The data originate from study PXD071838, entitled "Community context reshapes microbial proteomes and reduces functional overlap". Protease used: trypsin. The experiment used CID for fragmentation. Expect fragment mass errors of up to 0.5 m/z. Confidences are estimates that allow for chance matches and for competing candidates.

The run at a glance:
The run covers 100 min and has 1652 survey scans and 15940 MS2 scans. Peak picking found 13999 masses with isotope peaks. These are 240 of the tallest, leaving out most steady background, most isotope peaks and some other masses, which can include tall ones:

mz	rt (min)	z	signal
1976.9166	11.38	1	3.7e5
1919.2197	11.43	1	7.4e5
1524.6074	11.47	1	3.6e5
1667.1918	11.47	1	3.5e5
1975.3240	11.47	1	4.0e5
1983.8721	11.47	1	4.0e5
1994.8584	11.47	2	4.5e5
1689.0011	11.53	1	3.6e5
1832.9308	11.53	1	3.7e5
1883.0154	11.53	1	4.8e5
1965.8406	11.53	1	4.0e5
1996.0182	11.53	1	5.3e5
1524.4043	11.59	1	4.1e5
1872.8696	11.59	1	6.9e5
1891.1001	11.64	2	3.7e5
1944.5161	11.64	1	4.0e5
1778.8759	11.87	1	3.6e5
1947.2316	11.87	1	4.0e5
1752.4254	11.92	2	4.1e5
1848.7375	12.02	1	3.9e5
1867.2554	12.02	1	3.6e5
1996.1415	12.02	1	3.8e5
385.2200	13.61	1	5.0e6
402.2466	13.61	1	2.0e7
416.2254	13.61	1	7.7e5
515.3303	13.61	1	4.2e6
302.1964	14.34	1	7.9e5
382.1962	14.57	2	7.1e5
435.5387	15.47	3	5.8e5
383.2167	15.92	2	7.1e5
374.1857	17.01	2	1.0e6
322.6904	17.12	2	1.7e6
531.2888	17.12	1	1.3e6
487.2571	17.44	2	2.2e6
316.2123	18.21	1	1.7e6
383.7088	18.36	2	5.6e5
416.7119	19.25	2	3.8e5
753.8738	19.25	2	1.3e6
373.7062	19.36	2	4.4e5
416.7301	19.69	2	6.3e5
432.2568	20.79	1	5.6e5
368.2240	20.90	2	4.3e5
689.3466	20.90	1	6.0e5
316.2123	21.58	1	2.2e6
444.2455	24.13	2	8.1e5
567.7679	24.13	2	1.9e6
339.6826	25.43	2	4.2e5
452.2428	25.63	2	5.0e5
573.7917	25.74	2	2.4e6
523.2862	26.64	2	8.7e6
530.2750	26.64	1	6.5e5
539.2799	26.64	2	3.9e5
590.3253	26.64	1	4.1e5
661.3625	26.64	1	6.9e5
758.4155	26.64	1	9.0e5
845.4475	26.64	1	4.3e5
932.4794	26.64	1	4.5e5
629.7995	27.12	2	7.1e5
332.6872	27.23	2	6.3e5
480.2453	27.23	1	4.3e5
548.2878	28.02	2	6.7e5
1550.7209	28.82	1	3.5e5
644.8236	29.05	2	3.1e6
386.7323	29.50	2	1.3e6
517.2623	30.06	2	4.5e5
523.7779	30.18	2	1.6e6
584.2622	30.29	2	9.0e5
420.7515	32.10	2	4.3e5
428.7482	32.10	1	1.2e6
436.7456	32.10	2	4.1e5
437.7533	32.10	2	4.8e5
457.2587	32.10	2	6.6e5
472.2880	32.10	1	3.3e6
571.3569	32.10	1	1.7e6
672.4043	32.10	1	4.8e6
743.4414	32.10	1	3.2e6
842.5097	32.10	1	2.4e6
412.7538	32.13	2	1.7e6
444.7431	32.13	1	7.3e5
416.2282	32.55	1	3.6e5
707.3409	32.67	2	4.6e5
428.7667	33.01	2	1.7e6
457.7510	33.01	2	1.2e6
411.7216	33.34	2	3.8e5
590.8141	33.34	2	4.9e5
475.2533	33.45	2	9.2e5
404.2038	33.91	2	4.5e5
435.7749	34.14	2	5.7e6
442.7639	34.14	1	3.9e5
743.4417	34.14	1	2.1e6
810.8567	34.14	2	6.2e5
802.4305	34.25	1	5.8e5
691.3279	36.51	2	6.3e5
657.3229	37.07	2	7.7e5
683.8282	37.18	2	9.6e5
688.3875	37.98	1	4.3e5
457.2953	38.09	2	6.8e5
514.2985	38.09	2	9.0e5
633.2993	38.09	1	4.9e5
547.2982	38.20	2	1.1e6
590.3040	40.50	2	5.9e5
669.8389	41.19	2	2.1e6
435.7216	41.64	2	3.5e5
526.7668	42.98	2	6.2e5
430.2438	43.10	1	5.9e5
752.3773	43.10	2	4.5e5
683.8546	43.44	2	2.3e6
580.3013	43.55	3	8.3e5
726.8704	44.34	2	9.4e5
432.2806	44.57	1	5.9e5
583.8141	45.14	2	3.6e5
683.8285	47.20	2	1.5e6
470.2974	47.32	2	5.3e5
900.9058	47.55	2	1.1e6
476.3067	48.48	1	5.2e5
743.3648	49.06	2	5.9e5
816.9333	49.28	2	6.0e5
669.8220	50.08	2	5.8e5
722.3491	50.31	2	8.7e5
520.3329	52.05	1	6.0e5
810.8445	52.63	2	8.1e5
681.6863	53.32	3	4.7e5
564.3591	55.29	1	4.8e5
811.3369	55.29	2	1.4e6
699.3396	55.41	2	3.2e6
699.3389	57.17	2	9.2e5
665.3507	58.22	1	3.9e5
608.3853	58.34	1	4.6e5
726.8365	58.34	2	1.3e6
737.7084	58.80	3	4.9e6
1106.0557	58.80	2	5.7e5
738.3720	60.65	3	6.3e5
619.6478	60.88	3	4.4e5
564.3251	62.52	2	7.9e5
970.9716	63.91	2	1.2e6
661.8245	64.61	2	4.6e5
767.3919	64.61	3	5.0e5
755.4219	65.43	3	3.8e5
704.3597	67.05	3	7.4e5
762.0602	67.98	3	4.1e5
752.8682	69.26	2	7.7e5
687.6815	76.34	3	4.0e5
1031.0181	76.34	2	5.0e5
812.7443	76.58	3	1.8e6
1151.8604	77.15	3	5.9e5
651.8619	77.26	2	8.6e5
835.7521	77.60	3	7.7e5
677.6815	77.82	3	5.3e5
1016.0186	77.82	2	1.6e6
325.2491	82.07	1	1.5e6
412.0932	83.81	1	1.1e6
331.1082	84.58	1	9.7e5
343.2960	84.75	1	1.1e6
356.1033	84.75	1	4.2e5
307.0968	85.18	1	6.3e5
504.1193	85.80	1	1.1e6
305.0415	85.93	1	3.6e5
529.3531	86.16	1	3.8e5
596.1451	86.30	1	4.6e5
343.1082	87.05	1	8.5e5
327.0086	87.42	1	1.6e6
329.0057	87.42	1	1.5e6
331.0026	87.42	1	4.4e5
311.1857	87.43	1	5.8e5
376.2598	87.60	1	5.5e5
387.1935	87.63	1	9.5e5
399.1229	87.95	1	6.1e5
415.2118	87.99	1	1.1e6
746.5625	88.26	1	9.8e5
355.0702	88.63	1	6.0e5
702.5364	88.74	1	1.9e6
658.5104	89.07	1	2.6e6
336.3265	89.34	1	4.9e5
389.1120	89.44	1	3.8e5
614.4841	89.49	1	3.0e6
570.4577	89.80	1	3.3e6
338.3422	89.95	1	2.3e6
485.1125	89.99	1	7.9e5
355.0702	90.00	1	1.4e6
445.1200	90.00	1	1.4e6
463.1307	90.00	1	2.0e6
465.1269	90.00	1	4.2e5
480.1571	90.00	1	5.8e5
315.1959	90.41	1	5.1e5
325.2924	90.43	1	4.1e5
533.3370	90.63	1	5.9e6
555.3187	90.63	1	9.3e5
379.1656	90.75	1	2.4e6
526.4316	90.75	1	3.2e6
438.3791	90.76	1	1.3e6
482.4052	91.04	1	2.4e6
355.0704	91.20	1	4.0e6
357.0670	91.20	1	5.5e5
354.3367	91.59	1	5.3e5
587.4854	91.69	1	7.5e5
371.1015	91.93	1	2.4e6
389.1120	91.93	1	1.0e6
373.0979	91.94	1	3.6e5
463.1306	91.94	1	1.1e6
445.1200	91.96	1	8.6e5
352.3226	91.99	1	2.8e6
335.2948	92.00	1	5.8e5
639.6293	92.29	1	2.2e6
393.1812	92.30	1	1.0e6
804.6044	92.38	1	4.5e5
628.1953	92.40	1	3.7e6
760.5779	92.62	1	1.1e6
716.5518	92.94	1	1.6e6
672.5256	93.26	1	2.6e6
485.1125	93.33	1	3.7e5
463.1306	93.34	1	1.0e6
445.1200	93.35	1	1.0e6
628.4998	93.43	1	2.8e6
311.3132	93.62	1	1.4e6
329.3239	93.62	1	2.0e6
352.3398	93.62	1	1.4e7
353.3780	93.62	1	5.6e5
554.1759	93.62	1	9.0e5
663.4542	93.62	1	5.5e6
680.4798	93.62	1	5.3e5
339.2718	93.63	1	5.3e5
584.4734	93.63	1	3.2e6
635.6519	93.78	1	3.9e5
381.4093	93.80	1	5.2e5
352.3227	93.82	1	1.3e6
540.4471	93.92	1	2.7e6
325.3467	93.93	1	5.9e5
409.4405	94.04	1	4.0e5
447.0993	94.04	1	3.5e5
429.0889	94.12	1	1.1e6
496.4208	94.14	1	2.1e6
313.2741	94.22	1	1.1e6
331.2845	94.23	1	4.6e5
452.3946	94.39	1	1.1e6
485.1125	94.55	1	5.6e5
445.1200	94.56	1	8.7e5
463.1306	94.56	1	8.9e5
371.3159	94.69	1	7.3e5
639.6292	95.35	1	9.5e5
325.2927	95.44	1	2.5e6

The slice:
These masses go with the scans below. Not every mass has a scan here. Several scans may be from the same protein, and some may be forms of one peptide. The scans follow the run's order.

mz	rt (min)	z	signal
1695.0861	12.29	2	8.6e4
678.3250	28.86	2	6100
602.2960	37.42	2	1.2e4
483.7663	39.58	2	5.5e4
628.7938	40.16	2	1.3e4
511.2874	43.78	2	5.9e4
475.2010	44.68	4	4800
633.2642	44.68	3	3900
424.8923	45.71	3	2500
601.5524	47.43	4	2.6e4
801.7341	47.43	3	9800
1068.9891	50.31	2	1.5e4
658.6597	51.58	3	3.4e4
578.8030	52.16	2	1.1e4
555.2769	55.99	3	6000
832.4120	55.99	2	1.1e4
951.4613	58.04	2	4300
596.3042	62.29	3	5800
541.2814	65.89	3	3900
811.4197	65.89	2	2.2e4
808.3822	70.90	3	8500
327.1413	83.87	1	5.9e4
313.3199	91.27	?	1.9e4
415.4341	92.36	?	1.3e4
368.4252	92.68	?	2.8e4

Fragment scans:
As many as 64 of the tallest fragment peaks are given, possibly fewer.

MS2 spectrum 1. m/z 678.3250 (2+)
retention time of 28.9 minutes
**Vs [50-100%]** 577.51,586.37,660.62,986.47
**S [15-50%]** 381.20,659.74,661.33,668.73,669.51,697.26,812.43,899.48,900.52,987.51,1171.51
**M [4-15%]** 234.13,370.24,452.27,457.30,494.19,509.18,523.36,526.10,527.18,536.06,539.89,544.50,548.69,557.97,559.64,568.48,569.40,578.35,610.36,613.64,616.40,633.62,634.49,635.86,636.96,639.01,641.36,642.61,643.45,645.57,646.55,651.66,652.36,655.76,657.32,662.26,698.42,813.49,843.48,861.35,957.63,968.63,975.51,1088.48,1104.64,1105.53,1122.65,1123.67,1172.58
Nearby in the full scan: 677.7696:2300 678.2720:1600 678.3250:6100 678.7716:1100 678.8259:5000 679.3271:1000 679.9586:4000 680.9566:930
Likeliest peptide: ALGQSSDSSAAFSK - 0.99
From: Phenylalanine--tRNA ligase beta subunit (pheT, A0A1M5ZK44, Butyrivibrio fibrisolvens)
Peaks accounted for: 234.13 (y2+), 381.20 (y3+), 452.27 (y4+), 523.36 (y5+), 610.36 (y6+), 697.26 (y7+), 812.43 (y8+), 899.48 (y9+), 986.47 (y10+), 557.97 (y11++), 1171.51 (y12+), 586.37 (y12++), 370.24 (b4+), 457.30 (b5+), 975.51 (b11+), 1122.65 (b12+), 577.51 (y12-H2O++), 527.18 (b6-NH3+), 641.36 (b7-H2O+), 1104.64 (b12-H2O+), 1105.53 (b12-NH3+), 669.51 (precursor-H2O++), 698.42 (y7+ isotope), 813.49 (y8+ isotope), 900.52 (y9+ isotope), 987.51 (y10+ isotope), 1123.67 (b12+ isotope), 1172.58 (y12+ isotope)

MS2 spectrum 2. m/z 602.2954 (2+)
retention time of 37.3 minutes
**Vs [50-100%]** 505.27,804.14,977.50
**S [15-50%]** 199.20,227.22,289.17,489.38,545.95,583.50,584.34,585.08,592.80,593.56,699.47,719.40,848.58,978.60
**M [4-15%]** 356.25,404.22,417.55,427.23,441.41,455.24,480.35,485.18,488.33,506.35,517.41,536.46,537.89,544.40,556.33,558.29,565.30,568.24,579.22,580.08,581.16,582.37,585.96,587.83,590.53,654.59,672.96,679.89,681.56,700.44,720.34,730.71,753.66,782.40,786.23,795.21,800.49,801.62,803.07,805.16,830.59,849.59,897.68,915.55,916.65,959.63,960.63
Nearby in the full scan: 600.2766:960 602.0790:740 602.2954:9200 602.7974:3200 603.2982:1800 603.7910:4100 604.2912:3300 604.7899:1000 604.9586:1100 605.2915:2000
Likeliest peptide: LLEEDVTDNR - 0.99
From: Alpha-glucosidase (SAMN02745229_02844, A0A1M5ZZ77, Butyrivibrio fibrisolvens)
Peaks accounted for: 289.17 (y2+), 404.22 (y3+), 505.27 (y4+), 719.40 (y6+), 848.58 (y7+), 977.50 (y8+), 489.38 (y8++), 545.95 (y9++), 227.22 (b2+), 356.25 (b3+), 485.18 (b4+), 699.47 (b6+), 800.49 (b7+), 915.55 (b8+), 488.33 (y4-NH3+), 782.40 (b7-H2O+), 199.20 (a2+), 592.80 (precursor-H2O++), 506.35 (y4+ isotope), 700.44 (b6+ isotope), 720.34 (y6+ isotope), 849.59 (y7+ isotope), 916.65 (b8+ isotope), 978.60 (y8+ isotope)

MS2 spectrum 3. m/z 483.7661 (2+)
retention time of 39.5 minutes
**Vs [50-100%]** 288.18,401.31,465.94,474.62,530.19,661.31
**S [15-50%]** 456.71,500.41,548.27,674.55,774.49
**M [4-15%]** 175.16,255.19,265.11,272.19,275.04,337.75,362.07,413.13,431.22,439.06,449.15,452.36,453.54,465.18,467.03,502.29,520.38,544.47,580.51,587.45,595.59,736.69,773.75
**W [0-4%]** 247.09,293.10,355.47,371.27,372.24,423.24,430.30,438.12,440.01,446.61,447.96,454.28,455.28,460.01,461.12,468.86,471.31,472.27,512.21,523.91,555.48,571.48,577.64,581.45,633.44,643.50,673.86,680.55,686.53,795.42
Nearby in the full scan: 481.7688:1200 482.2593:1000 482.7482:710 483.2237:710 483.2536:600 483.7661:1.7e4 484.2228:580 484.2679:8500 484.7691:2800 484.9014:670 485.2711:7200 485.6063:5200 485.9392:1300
Likeliest peptide: EYSSVILR - 0.99
From: Alpha-glucosidase (SAMN02745229_02844, A0A1M5ZZ77, Butyrivibrio fibrisolvens)
Peaks accounted for: 175.16 (y1+), 288.18 (y2+), 401.31 (y3+), 500.41 (y4+), 587.45 (y5+), 674.55 (y6+), 337.75 (y6++), 293.10 (b2+), 449.15 (b4-H2O+), 548.27 (b5-H2O+), 661.31 (b6-H2O+), 774.49 (b7-H2O+), 265.11 (a2+), 474.62 (precursor-H2O++)

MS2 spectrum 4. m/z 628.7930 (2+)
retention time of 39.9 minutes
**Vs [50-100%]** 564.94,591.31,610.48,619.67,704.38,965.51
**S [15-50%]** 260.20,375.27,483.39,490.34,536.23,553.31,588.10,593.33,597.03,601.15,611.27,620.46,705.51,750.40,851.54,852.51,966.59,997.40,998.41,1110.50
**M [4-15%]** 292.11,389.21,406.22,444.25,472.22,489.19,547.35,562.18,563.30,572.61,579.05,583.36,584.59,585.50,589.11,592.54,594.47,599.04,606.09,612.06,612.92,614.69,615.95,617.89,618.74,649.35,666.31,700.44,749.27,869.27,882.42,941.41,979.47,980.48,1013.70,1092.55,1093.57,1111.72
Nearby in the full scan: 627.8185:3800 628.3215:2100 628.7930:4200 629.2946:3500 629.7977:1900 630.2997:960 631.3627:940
Likeliest peptide: AGYNM[Oxidation]LTDDIK - 0.99
From: LPXTG-motif cell wall anchor domain-containing protein/fimbrial isopeptide formation D2 domain-containing protein (SAMN02745229_01516, A0A1M5YIL5, Butyrivibrio fibrisolvens)
Peaks accounted for: 260.20 (y2+), 375.27 (y3+), 490.34 (y4+), 591.31 (y5+), 704.38 (y6+), 851.54 (y7+), 965.51 (y8+), 483.39 (y8++), 564.94 (y9++), 593.33 (y10++), 292.11 (b3+), 406.22 (b4+), 553.31 (b5+), 666.31 (b6+), 882.42 (b8+), 997.40 (b9+), 1110.50 (b10+), 472.22 (y4-H2O+), 389.21 (b4-NH3+), 536.23 (b5-NH3+), 649.35 (b6-NH3+), 749.27 (b7-H2O+), 750.40 (b7-NH3+), 979.47 (b9-H2O+), 1092.55 (b10-H2O+), 619.67 (precursor-H2O++), 705.51 (y6+ isotope), 852.51 (y7+ isotope), 966.59 (y8+ isotope), 980.48 (b9-H2O+ isotope), 998.41 (b9+ isotope), 1093.57 (b10-H2O+ isotope)

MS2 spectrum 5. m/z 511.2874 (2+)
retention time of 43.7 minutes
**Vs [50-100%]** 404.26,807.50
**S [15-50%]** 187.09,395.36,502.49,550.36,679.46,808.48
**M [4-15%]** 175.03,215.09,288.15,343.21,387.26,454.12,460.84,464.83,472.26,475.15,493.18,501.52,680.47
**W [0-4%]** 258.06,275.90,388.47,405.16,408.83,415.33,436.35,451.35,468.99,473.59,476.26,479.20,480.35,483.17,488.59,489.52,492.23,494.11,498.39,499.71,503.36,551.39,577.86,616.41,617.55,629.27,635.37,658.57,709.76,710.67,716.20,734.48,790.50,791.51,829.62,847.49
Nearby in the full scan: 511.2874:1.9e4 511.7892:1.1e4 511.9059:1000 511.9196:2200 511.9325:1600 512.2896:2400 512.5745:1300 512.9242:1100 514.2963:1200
Likeliest peptide: TLQEYVLR - 0.99
From: Alpha-glucosidase (SAMN02745229_02844, A0A1M5ZZ77, Butyrivibrio fibrisolvens)
Peaks accounted for: 175.03 (y1+), 288.15 (y2+), 387.26 (y3+), 550.36 (y4+), 679.46 (y5+), 807.50 (y6+), 404.26 (y6++), 460.84 (y7++), 215.09 (b2+), 343.21 (b3+), 472.26 (b4+), 635.37 (b5+), 734.48 (b6+), 847.49 (b7+), 790.50 (y6-NH3+), 395.36 (y6-H2O++), 187.09 (a2+), 502.49 (precursor-H2O++), 551.39 (y4+ isotope), 680.47 (y5+ isotope), 791.51 (y6-NH3+ isotope), 808.48 (y6+ isotope)

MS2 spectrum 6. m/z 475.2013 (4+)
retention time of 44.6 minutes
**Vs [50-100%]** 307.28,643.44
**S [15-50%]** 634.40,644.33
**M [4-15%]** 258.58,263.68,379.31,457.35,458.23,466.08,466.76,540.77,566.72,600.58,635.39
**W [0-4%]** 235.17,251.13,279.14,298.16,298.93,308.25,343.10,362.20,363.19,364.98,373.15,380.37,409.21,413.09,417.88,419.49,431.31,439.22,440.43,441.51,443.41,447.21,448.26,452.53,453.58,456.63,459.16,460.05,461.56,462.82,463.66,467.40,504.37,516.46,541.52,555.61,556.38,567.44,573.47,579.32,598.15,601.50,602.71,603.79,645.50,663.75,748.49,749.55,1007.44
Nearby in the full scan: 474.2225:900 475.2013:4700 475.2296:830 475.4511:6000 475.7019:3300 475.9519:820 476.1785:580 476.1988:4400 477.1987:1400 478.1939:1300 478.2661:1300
Likeliest peptide: YDTM[Oxidation]DYDHIDPHFGR - 0.90
From: Alpha-glucosidase (SAMN02745229_02844, A0A1M5ZZ77, Butyrivibrio fibrisolvens)
Peaks accounted for: 379.31 (y3+), 258.58 (y4++), 307.28 (y5++), 540.77 (y13+++), 279.14 (b2+), 643.44 (b10++), 634.40 (b10-H2O++), 380.37 (y3+ isotope)

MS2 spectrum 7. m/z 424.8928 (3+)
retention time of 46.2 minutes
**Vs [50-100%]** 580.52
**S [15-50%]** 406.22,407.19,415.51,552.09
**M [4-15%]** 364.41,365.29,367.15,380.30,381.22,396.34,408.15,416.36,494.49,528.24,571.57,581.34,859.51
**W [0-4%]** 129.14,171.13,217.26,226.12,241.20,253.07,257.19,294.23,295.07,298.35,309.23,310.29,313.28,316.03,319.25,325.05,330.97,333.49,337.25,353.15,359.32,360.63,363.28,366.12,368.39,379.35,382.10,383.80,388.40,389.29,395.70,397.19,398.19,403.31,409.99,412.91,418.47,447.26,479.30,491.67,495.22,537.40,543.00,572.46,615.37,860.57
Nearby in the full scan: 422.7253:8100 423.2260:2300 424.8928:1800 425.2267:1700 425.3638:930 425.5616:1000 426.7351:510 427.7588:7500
Likeliest peptide: LGDKPFSYAFK - 0.99
From: Alpha-glucosidase (SAMN02745229_02844, A0A1M5ZZ77, Butyrivibrio fibrisolvens)
Peaks accounted for: 365.29 (y3+), 528.24 (y4+), 615.37 (y5+), 859.51 (y7+), 552.09 (y9++), 580.52 (y10++), 171.13 (b2+), 396.34 (b4-H2O+), 366.12 (y3+ isotope), 860.57 (y7+ isotope)

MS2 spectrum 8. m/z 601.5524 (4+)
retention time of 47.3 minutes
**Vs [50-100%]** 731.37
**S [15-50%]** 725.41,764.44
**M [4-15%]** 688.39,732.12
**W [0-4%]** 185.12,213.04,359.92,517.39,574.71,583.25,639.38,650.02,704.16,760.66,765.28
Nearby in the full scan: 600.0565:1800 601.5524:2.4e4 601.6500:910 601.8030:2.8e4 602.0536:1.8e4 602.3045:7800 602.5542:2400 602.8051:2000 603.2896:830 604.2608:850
Likeliest peptide: IVEDEGKLLEEDVTDNREATK - 0.99
From: Alpha-glucosidase (SAMN02745229_02844, A0A1M5ZZ77, Butyrivibrio fibrisolvens)
Peaks accounted for: 359.92 (y6++), 704.16 (y12++), 650.02 (y17+++), 688.39 (y18+++), 731.37 (y19+++), 764.44 (y20+++), 725.41 (y19-H2O+++ or y19-NH3+++)

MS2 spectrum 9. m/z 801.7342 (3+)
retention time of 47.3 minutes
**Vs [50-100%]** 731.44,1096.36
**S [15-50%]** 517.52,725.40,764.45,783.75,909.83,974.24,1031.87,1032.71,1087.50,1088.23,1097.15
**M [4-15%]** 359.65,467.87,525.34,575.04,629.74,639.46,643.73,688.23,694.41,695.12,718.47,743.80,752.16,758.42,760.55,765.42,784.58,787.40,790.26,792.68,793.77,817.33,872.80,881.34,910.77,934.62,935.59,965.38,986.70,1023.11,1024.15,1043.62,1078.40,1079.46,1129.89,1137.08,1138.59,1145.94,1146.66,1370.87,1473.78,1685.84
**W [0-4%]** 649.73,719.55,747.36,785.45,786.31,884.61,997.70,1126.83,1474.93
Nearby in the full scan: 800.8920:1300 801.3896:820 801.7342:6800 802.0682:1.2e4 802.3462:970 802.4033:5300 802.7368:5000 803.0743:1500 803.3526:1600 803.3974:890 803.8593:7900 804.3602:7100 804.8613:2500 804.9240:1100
Same neutral mass as scan 8, at another charge and at about the same time. Recurring here: that scan's y6++, y18+++, y19+++ and y20+++.
Likeliest peptide: IVEDEGKLLEEDVTDNREATK - 0.99
From: Alpha-glucosidase (SAMN02745229_02844, A0A1M5ZZ77, Butyrivibrio fibrisolvens)
Peaks accounted for: 718.47 (y6+), 359.65 (y6++), 934.62 (y8+), 467.87 (y8++), 517.52 (y9++), 575.04 (y10++), 639.46 (y11++), 760.55 (y13++), 817.33 (y14++), 909.83 (y16++), 974.24 (y17++), 1031.87 (y18++), 688.23 (y18+++), 1096.36 (y19++), 731.44 (y19+++), 1145.94 (y20++), 764.45 (y20+++), 884.61 (b8+), 997.70 (b9+), 1370.87 (b12+), 1685.84 (b15+), 1078.40 (b19++), 725.40 (y19-H2O+++ or y19-NH3+++), 1087.50 (y19-H2O++ or y19-NH3++), 719.55 (y6+ isotope), 935.59 (y8+ isotope)

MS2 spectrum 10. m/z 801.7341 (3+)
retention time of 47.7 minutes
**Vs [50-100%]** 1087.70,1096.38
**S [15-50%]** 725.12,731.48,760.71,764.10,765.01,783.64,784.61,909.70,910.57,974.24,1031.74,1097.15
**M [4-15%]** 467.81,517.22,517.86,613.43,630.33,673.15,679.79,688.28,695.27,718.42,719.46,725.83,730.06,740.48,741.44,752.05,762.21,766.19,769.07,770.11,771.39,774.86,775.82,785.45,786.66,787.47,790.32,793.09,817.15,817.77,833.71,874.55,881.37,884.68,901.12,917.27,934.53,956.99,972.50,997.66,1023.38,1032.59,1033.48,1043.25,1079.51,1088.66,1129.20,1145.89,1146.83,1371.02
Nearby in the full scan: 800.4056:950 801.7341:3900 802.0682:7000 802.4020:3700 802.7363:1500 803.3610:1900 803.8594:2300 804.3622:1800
Same precursor as scan 9 and at about the same time. The peaks in common include scan 9's y14++, y16++, y17++, y18++, y19++, y19+++, y20++ and y20+++.
Likeliest peptide: IVEDEGKLLEEDVTDNREATK - 0.99
From: Alpha-glucosidase (SAMN02745229_02844, A0A1M5ZZ77, Butyrivibrio fibrisolvens)
Peaks accounted for: 718.42 (y6+), 934.53 (y8+), 467.81 (y8++), 517.22 (y9++), 760.71 (y13++), 817.15 (y14++), 909.70 (y16++), 974.24 (y17++), 1031.74 (y18++), 1096.38 (y19++), 731.48 (y19+++), 1145.89 (y20++), 764.10 (y20+++), 771.39 (b7+), 997.66 (b9+), 1043.25 (b18++), 719.46 (b19+++), 1129.20 (b20++), 630.33 (y11-H2O++)

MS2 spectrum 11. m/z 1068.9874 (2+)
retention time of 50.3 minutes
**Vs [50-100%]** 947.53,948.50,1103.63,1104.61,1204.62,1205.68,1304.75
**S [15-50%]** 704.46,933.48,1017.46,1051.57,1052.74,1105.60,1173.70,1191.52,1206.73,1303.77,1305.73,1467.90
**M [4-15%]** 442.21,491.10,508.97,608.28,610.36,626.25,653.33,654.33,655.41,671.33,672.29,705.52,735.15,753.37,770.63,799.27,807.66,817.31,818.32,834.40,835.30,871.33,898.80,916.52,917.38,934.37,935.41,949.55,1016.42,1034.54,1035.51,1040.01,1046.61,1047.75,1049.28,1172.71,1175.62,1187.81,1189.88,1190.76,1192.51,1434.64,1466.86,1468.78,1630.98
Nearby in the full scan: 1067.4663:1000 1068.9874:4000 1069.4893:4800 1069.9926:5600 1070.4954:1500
Likeliest peptide: YDNDYYVTGVNESNATALK - 0.90
From: LPXTG-motif cell wall anchor domain-containing protein/fimbrial isopeptide formation D2 domain-containing protein (SAMN02745229_01516, A0A1M5YIL5, Butyrivibrio fibrisolvens)
Peaks accounted for: 704.46 (y7+), 947.53 (y9+), 1046.61 (y10+), 1103.63 (y11+), 1204.62 (y12+), 1303.77 (y13+), 1466.86 (y14+), 671.33 (b5+), 834.40 (b6+), 933.48 (b7+), 1034.54 (b8+), 1304.75 (b11+), 491.10 (b4-NH3+), 653.33 (b5-H2O+), 654.33 (b5-NH3+), 817.31 (b6-NH3+), 916.52 (b7-NH3+), 1016.42 (b8-H2O+), 1017.46 (b8-NH3+), 655.41 (b5-NH3+ isotope), 672.29 (b5+ isotope), 705.52 (y7+ isotope), 818.32 (b6-NH3+ isotope), 917.38 (b7-NH3+ isotope), 934.37 (b7+ isotope), 1305.73 (b11+ isotope)

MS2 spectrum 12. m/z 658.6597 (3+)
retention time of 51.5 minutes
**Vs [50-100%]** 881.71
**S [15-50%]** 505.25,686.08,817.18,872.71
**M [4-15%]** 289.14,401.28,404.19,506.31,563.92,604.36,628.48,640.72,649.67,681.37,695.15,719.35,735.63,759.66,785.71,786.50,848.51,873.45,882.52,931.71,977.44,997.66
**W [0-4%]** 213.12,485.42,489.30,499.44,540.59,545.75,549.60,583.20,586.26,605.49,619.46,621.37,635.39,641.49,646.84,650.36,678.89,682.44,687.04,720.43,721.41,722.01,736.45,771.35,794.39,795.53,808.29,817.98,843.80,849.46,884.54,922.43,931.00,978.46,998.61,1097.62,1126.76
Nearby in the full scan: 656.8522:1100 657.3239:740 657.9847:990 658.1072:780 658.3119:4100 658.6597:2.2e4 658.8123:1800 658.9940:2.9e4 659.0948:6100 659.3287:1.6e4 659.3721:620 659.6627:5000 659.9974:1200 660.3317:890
Relative to scan 10, the neutral mass is about 429.22 Da lighter. Shared peaks include that scan's b9+. Moved by the same mass, divided by the ion's charge: scan 10's y6+ to 289.14 (y2+ here), y8+ to 505.25 (y4+ here), y18++ to 817.18 (y14++ here), y19++ to 881.71 (y15++ here), y20++ to 931.00 (y16++ here).
Likeliest peptide: IVEDEGKLLEEDVTDNR - 0.99
From: Alpha-glucosidase (SAMN02745229_02844, A0A1M5ZZ77, Butyrivibrio fibrisolvens)
Peaks accounted for: 289.14 (y2+), 404.19 (y3+), 505.25 (y4+), 604.36 (y5+), 719.35 (y6+), 848.51 (y7+), 977.44 (y8+), 817.18 (y14++), 881.71 (y15++), 931.00 (y16++), 213.12 (b2+), 884.54 (b8+), 997.66 (b9+), 1126.76 (b10+), 563.92 (b10++), 628.48 (b11++), 735.63 (b13++), 872.71 (y15-H2O++), 686.08 (b12++ or y12-H2O++), 506.31 (y4+ isotope), 605.49 (y5+ isotope), 720.43 (y6+ isotope), 849.46 (y7+ isotope), 978.46 (y8+ isotope), 998.61 (b9+ isotope)

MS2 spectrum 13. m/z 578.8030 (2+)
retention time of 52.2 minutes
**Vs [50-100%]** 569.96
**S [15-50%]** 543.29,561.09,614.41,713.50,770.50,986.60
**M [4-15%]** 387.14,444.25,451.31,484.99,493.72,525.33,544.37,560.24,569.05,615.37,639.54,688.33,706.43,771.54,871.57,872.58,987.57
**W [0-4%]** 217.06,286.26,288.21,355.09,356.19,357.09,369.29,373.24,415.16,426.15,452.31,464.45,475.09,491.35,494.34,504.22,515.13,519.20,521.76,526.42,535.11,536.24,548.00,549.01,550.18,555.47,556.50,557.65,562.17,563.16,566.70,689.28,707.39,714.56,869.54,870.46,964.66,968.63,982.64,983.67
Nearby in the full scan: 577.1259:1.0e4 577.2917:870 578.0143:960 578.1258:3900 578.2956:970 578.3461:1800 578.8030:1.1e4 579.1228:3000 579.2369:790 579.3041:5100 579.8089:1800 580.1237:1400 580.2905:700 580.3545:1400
Likeliest peptide: GLDTGVYYLR - 0.99
From: LPXTG-motif cell wall anchor domain-containing protein/fimbrial isopeptide formation D2 domain-containing protein (SAMN02745229_01516, A0A1M5YIL5, Butyrivibrio fibrisolvens)
Peaks accounted for: 288.21 (y2+), 451.31 (y3+), 614.41 (y4+), 713.50 (y5+), 770.50 (y6+), 871.57 (y7+), 986.60 (y8+), 286.26 (b3+), 387.14 (b4+), 444.25 (b5+), 543.29 (b6+), 706.43 (b7+), 869.54 (b8+), 982.64 (b9+), 968.63 (y8-H2O+), 369.29 (b4-H2O+), 525.33 (b6-H2O+), 688.33 (b7-H2O+), 569.96 (precursor-H2O++), 452.31 (y3+ isotope), 526.42 (b6-H2O+ isotope), 544.37 (b6+ isotope), 615.37 (y4+ isotope), 689.28 (b7-H2O+ isotope), 707.39 (b7+ isotope), 714.56 (y5+ isotope), 771.54 (y6+ isotope), 870.46 (b8+ isotope), 872.58 (y7+ isotope), 983.67 (b9+ isotope), 987.57 (y8+ isotope)

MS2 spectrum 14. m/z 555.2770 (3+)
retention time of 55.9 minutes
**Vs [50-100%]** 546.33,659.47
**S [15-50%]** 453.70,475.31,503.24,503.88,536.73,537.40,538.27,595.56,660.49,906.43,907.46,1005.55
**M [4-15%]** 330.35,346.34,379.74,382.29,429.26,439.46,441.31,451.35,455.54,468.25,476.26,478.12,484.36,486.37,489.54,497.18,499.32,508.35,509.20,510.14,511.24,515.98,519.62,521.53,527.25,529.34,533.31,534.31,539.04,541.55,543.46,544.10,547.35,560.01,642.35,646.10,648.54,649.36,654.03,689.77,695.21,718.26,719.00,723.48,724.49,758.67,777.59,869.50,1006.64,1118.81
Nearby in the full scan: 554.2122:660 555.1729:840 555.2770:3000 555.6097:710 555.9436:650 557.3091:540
Likeliest peptide: LDEAGYQEVLAEAQK - 0.99
From: Putative aldouronate transport system substrate-binding protein (SAMN02745229_03502, A0A1M6DBY3, Butyrivibrio fibrisolvens)
Peaks accounted for: 346.34 (y3+), 475.31 (y4+), 546.33 (y5+), 659.47 (y6+), 379.74 (y7++), 508.35 (y9++), 654.03 (y12++), 429.26 (b4+), 486.37 (b5+), 649.36 (b6+), 906.43 (b8+), 453.70 (b8++), 1005.55 (b9+), 503.24 (b9++), 560.01 (b10++), 595.56 (b11++), 529.34 (y5-NH3+), 642.35 (y6-NH3+), 869.50 (y8-H2O+), 468.25 (b5-H2O+), 330.35 (y6++ or a3+), 476.26 (y4+ isotope), 547.35 (y5+ isotope), 660.49 (y6+ isotope), 907.46 (b8+ isotope), 1006.64 (b9+ isotope)

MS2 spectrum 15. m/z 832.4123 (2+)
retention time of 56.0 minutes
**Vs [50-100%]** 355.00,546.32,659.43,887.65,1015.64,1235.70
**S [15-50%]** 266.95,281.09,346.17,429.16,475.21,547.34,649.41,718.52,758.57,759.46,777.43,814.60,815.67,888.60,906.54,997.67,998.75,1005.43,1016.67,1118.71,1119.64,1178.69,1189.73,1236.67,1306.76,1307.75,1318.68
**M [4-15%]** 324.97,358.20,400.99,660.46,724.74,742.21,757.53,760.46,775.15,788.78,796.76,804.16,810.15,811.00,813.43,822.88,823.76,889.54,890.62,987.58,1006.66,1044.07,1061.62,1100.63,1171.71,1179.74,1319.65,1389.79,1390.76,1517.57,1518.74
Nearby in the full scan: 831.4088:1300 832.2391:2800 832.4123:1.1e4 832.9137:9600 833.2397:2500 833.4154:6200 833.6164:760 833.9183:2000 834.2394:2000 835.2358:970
The same neutral mass as scan 14, at another charge and at about the same time. Recurring here: that scan's b4+, b6+, b8+, b9+, y3+, y4+, y5+ and y6+.
Likeliest peptide: LDEAGYQEVLAEAQK - 0.99
From: Putative aldouronate transport system substrate-binding protein (SAMN02745229_03502, A0A1M6DBY3, Butyrivibrio fibrisolvens)
Peaks accounted for: 346.17 (y3+), 475.21 (y4+), 546.32 (y5+), 659.43 (y6+), 758.57 (y7+), 887.65 (y8+), 1015.64 (y9+), 1178.69 (y10+), 1235.70 (y11+), 1306.76 (y12+), 718.52 (y13++), 358.20 (b3+), 429.16 (b4+), 649.41 (b6+), 777.43 (b7+), 906.54 (b8+), 1005.43 (b9+), 1118.71 (b10+), 1189.73 (b11+), 1318.68 (b12+), 1389.79 (b13+), 987.58 (b9-H2O+), 1100.63 (b10-H2O+), 1171.71 (b11-H2O+), 823.76 (precursor-H2O++), 547.34 (y5+ isotope), 660.46 (y6+ isotope), 888.60 (y8+ isotope), 1016.67 (y9+ isotope), 1119.64 (b10+ isotope), 1179.74 (y10+ isotope), 1236.67 (y11+ isotope), 1307.75 (y12+ isotope), 1319.65 (b12+ isotope)

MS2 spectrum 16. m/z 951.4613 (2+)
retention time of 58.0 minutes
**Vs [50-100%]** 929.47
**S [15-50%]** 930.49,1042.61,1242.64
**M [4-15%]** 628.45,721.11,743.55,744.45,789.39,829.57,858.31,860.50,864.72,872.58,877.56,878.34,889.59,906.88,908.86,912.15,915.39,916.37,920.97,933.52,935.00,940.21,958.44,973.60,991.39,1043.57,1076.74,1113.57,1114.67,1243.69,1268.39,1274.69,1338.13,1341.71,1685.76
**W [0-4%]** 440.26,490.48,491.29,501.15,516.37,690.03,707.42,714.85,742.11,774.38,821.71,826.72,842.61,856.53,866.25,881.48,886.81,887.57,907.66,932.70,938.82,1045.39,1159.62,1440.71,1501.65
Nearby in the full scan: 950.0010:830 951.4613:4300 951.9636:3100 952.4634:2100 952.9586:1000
Likeliest peptide: MLDSNVEAIGEDPEAIAK - 0.99
From: Putative aldouronate transport system substrate-binding protein (SAMN02745229_03502, A0A1M6DBY3, Butyrivibrio fibrisolvens)
Peaks accounted for: 628.45 (y6+), 743.55 (y7+), 872.58 (y8+), 929.47 (y9+), 1042.61 (y10+), 1113.57 (y11+), 1242.64 (y12+), 1341.71 (y13+), 829.57 (y16++), 789.39 (b7+), 860.50 (b8+), 973.60 (b9+), 1159.62 (b11+), 1274.69 (b12+), 842.61 (b8-H2O+), 930.49 (y9+ isotope), 1043.57 (y10+ isotope), 1114.67 (y11+ isotope), 1243.69 (y12+ isotope)

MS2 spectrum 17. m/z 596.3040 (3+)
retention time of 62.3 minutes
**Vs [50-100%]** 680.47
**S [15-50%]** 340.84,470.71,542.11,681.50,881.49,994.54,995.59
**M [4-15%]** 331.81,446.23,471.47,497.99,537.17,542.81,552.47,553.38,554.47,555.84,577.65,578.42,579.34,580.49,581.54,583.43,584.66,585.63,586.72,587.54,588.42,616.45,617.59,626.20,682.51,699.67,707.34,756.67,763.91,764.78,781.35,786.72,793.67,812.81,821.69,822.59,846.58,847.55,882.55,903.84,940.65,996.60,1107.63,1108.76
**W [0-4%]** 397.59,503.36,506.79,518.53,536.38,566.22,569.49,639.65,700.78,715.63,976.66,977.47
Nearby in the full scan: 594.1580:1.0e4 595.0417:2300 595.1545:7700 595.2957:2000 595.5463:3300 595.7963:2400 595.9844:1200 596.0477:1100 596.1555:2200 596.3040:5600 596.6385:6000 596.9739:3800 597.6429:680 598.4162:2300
Likeliest peptide: YPEFTDGALIPLGEHK - 0.99
From: Alpha-glucosidase (SAMN02745229_02844, A0A1M5ZZ77, Butyrivibrio fibrisolvens)
Peaks accounted for: 583.43 (y5+), 680.47 (y6+), 340.84 (y6++), 793.67 (y7+), 542.11 (y15+++), 881.49 (b8+), 994.54 (b9+), 1107.63 (b10+), 681.50 (y6+ isotope), 882.55 (b8+ isotope), 995.59 (b9+ isotope), 1108.76 (b10+ isotope)

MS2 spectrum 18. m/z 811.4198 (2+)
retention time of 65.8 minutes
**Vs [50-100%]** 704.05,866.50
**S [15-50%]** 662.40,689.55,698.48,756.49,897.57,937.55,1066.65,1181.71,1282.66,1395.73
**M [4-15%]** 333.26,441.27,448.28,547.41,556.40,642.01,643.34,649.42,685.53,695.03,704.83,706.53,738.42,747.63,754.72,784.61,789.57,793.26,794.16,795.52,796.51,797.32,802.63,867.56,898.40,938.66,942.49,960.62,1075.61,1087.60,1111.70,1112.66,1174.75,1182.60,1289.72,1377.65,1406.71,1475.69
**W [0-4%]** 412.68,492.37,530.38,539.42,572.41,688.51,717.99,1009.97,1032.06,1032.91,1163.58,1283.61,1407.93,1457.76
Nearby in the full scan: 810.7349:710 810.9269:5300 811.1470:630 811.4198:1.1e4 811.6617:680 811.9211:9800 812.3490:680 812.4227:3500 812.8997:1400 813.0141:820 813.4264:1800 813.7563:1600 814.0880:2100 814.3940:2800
Likeliest peptide: LILTDEAGFDVDSVK - 0.99
From: Alpha-glucosidase (SAMN02745229_02844, A0A1M5ZZ77, Butyrivibrio fibrisolvens)
Peaks accounted for: 333.26 (y3+), 448.28 (y4+), 547.41 (y5+), 662.40 (y6+), 866.50 (y8+), 937.55 (y9+), 1066.65 (y10+), 1181.71 (y11+), 1282.66 (y12+), 642.01 (y12++), 1395.73 (y13+), 698.48 (y13++), 441.27 (b4+), 556.40 (b5+), 685.53 (b6+), 756.49 (b7+), 960.62 (b9+), 1075.61 (b10+), 1174.75 (b11+), 1289.72 (b12+), 1475.69 (b14+), 530.38 (y5-NH3+), 1163.58 (y11-H2O+), 1377.65 (y13-H2O+), 689.55 (y13-H2O++), 539.42 (b5-NH3+), 738.42 (b7-H2O+), 795.52 (b8-H2O+), 796.51 (b8-NH3+), 942.49 (b9-H2O+), 1457.76 (b14-H2O+), 802.63 (precursor-H2O++), 797.32 (b8-NH3+ isotope), 867.56 (y8+ isotope), 938.66 (y9+ isotope), 1182.60 (y11+ isotope), 1283.61 (y12+ isotope)

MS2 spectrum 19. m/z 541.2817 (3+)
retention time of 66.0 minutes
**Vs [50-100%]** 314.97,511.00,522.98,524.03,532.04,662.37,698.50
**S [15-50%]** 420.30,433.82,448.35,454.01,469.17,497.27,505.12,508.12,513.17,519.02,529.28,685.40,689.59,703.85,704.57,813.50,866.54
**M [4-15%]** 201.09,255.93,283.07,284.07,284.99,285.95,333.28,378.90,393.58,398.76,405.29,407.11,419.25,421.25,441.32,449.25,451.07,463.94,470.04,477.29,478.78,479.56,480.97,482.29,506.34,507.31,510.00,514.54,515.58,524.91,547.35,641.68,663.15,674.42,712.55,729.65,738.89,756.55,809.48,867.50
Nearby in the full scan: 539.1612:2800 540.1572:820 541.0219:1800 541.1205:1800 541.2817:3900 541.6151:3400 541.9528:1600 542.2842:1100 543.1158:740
The same neutral mass as scan 18, in a different charge state and at about the same time. Recurring here: scan 18's b7+, y3+, y4+, y5+, y6+, y8+, y12++ and y13++.
Likeliest peptide: LILTDEAGFDVDSVK - 0.99
From: Alpha-glucosidase (SAMN02745229_02844, A0A1M5ZZ77, Butyrivibrio fibrisolvens)
Peaks accounted for: 333.28 (y3+), 448.35 (y4+), 547.35 (y5+), 662.37 (y6+), 809.48 (y7+), 405.29 (y7++), 866.54 (y8+), 433.82 (y8++), 641.68 (y12++), 698.50 (y13++), 441.32 (b4+), 685.40 (b6+), 756.55 (b7+), 378.90 (b7++), 813.50 (b8+), 480.97 (b9++), 529.28 (b10-H2O++ or y5-H2O+), 867.50 (y8+ isotope)

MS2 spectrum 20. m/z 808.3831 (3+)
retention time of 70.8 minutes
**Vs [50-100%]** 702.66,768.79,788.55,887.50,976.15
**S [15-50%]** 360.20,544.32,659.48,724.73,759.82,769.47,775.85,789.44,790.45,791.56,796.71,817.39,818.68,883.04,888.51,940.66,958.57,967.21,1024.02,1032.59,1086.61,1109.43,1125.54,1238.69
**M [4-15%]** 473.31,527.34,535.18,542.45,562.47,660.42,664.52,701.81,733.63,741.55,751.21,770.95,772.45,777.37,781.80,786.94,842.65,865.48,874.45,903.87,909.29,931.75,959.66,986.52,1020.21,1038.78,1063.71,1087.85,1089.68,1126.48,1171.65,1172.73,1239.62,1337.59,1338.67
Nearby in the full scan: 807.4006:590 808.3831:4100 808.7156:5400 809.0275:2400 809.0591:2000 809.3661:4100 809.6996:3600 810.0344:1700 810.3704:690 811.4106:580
Likeliest peptide: ATYNTGSVDEAEVQAVEDAINAR - 0.99
From: Putative aldouronate transport system substrate-binding protein (SAMN02745229_03502, A0A1M6DBY3, Butyrivibrio fibrisolvens)
Peaks accounted for: 360.20 (y3+), 473.31 (y4+), 544.32 (y5+), 659.48 (y6+), 788.55 (y7+), 887.50 (y8+), 958.57 (y9+), 1086.61 (y10+), 1109.43 (b11+), 1238.69 (b12+), 1337.59 (b13+), 733.63 (b14++), 768.79 (b15++), 818.68 (b16++), 883.04 (b17++), 976.15 (b19++), 1032.59 (b20++), 1089.68 (b21++), 527.34 (y5-NH3+), 777.37 (b8-NH3+), 967.21 (b19-H2O++), 660.42 (y6+ isotope), 789.44 (y7+ isotope), 888.51 (y8+ isotope), 959.66 (y9+ isotope), 1239.62 (b12+ isotope)

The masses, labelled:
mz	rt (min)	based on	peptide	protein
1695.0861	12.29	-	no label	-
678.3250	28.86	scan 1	ALGQSSDSSAAFSK	pheT
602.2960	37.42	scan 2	LLEEDVTDNR	Alpha-glucosidase (A0A1M5ZZ77)
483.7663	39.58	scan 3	EYSSVILR	Alpha-glucosidase (A0A1M5ZZ77)
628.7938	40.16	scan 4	AGYNM[Oxidation]LTDDIK	LPXTG-motif cell wall anchor domain-containing protein/fimbrial isopeptide formation D2 domain-containing protein (A0A1M5YIL5)
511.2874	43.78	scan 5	TLQEYVLR	Alpha-glucosidase (A0A1M5ZZ77)
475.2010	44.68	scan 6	YDTM[Oxidation]DYDHIDPHFGR	Alpha-glucosidase (A0A1M5ZZ77)
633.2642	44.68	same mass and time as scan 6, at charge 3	YDTM[Oxidation]DYDHIDPHFGR	Alpha-glucosidase (A0A1M5ZZ77)
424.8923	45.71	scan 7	LGDKPFSYAFK	Alpha-glucosidase (A0A1M5ZZ77)
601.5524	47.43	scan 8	IVEDEGKLLEEDVTDNREATK	Alpha-glucosidase (A0A1M5ZZ77)
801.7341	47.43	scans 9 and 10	IVEDEGKLLEEDVTDNREATK	Alpha-glucosidase (A0A1M5ZZ77)
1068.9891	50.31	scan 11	YDNDYYVTGVNESNATALK	LPXTG-motif cell wall anchor domain-containing protein/fimbrial isopeptide formation D2 domain-containing protein (A0A1M5YIL5)
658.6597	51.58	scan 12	IVEDEGKLLEEDVTDNR	Alpha-glucosidase (A0A1M5ZZ77)
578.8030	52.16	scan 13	GLDTGVYYLR	LPXTG-motif cell wall anchor domain-containing protein/fimbrial isopeptide formation D2 domain-containing protein (A0A1M5YIL5)
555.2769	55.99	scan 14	LDEAGYQEVLAEAQK	Putative aldouronate transport system substrate-binding protein (A0A1M6DBY3)
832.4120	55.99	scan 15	LDEAGYQEVLAEAQK	Putative aldouronate transport system substrate-binding protein (A0A1M6DBY3)
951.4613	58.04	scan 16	MLDSNVEAIGEDPEAIAK	Putative aldouronate transport system substrate-binding protein (A0A1M6DBY3)
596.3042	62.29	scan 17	YPEFTDGALIPLGEHK	Alpha-glucosidase (A0A1M5ZZ77)
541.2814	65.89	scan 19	LILTDEAGFDVDSVK	Alpha-glucosidase (A0A1M5ZZ77)
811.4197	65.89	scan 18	LILTDEAGFDVDSVK	Alpha-glucosidase (A0A1M5ZZ77)
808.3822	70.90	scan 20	ATYNTGSVDEAEVQAVEDAINAR	Putative aldouronate transport system substrate-binding protein (A0A1M6DBY3)
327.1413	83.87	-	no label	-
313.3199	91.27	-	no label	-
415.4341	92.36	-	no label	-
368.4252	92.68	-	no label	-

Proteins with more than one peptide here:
- Scans 2, 3, 5, 6, 7, 8, 9, 10, 12, 17, 18 and 19: 9 peptides of Alpha-glucosidase (SAMN02745229_02844, A0A1M5ZZ77, Butyrivibrio fibrisolvens). These scans cover residues 81-91, 226-261, 363-370, 595-610, 657-671 and 685-692 of its 695 residues.
- Scans 4, 11 and 13: 3 peptides of LPXTG-motif cell wall anchor domain-containing protein/fimbrial isopeptide formation D2 domain-containing protein (SAMN02745229_01516, A0A1M5YIL5, Butyrivibrio fibrisolvens). These scans cover residues 99-117, 410-419 and 425-435 of its 520 residues.
- Scans 14, 15, 16 and 20: 3 peptides of Putative aldouronate transport system substrate-binding protein (SAMN02745229_03502, A0A1M6DBY3, Butyrivibrio fibrisolvens). These scans cover residues 64-86, 189-206 and 505-519 of its 528 residues.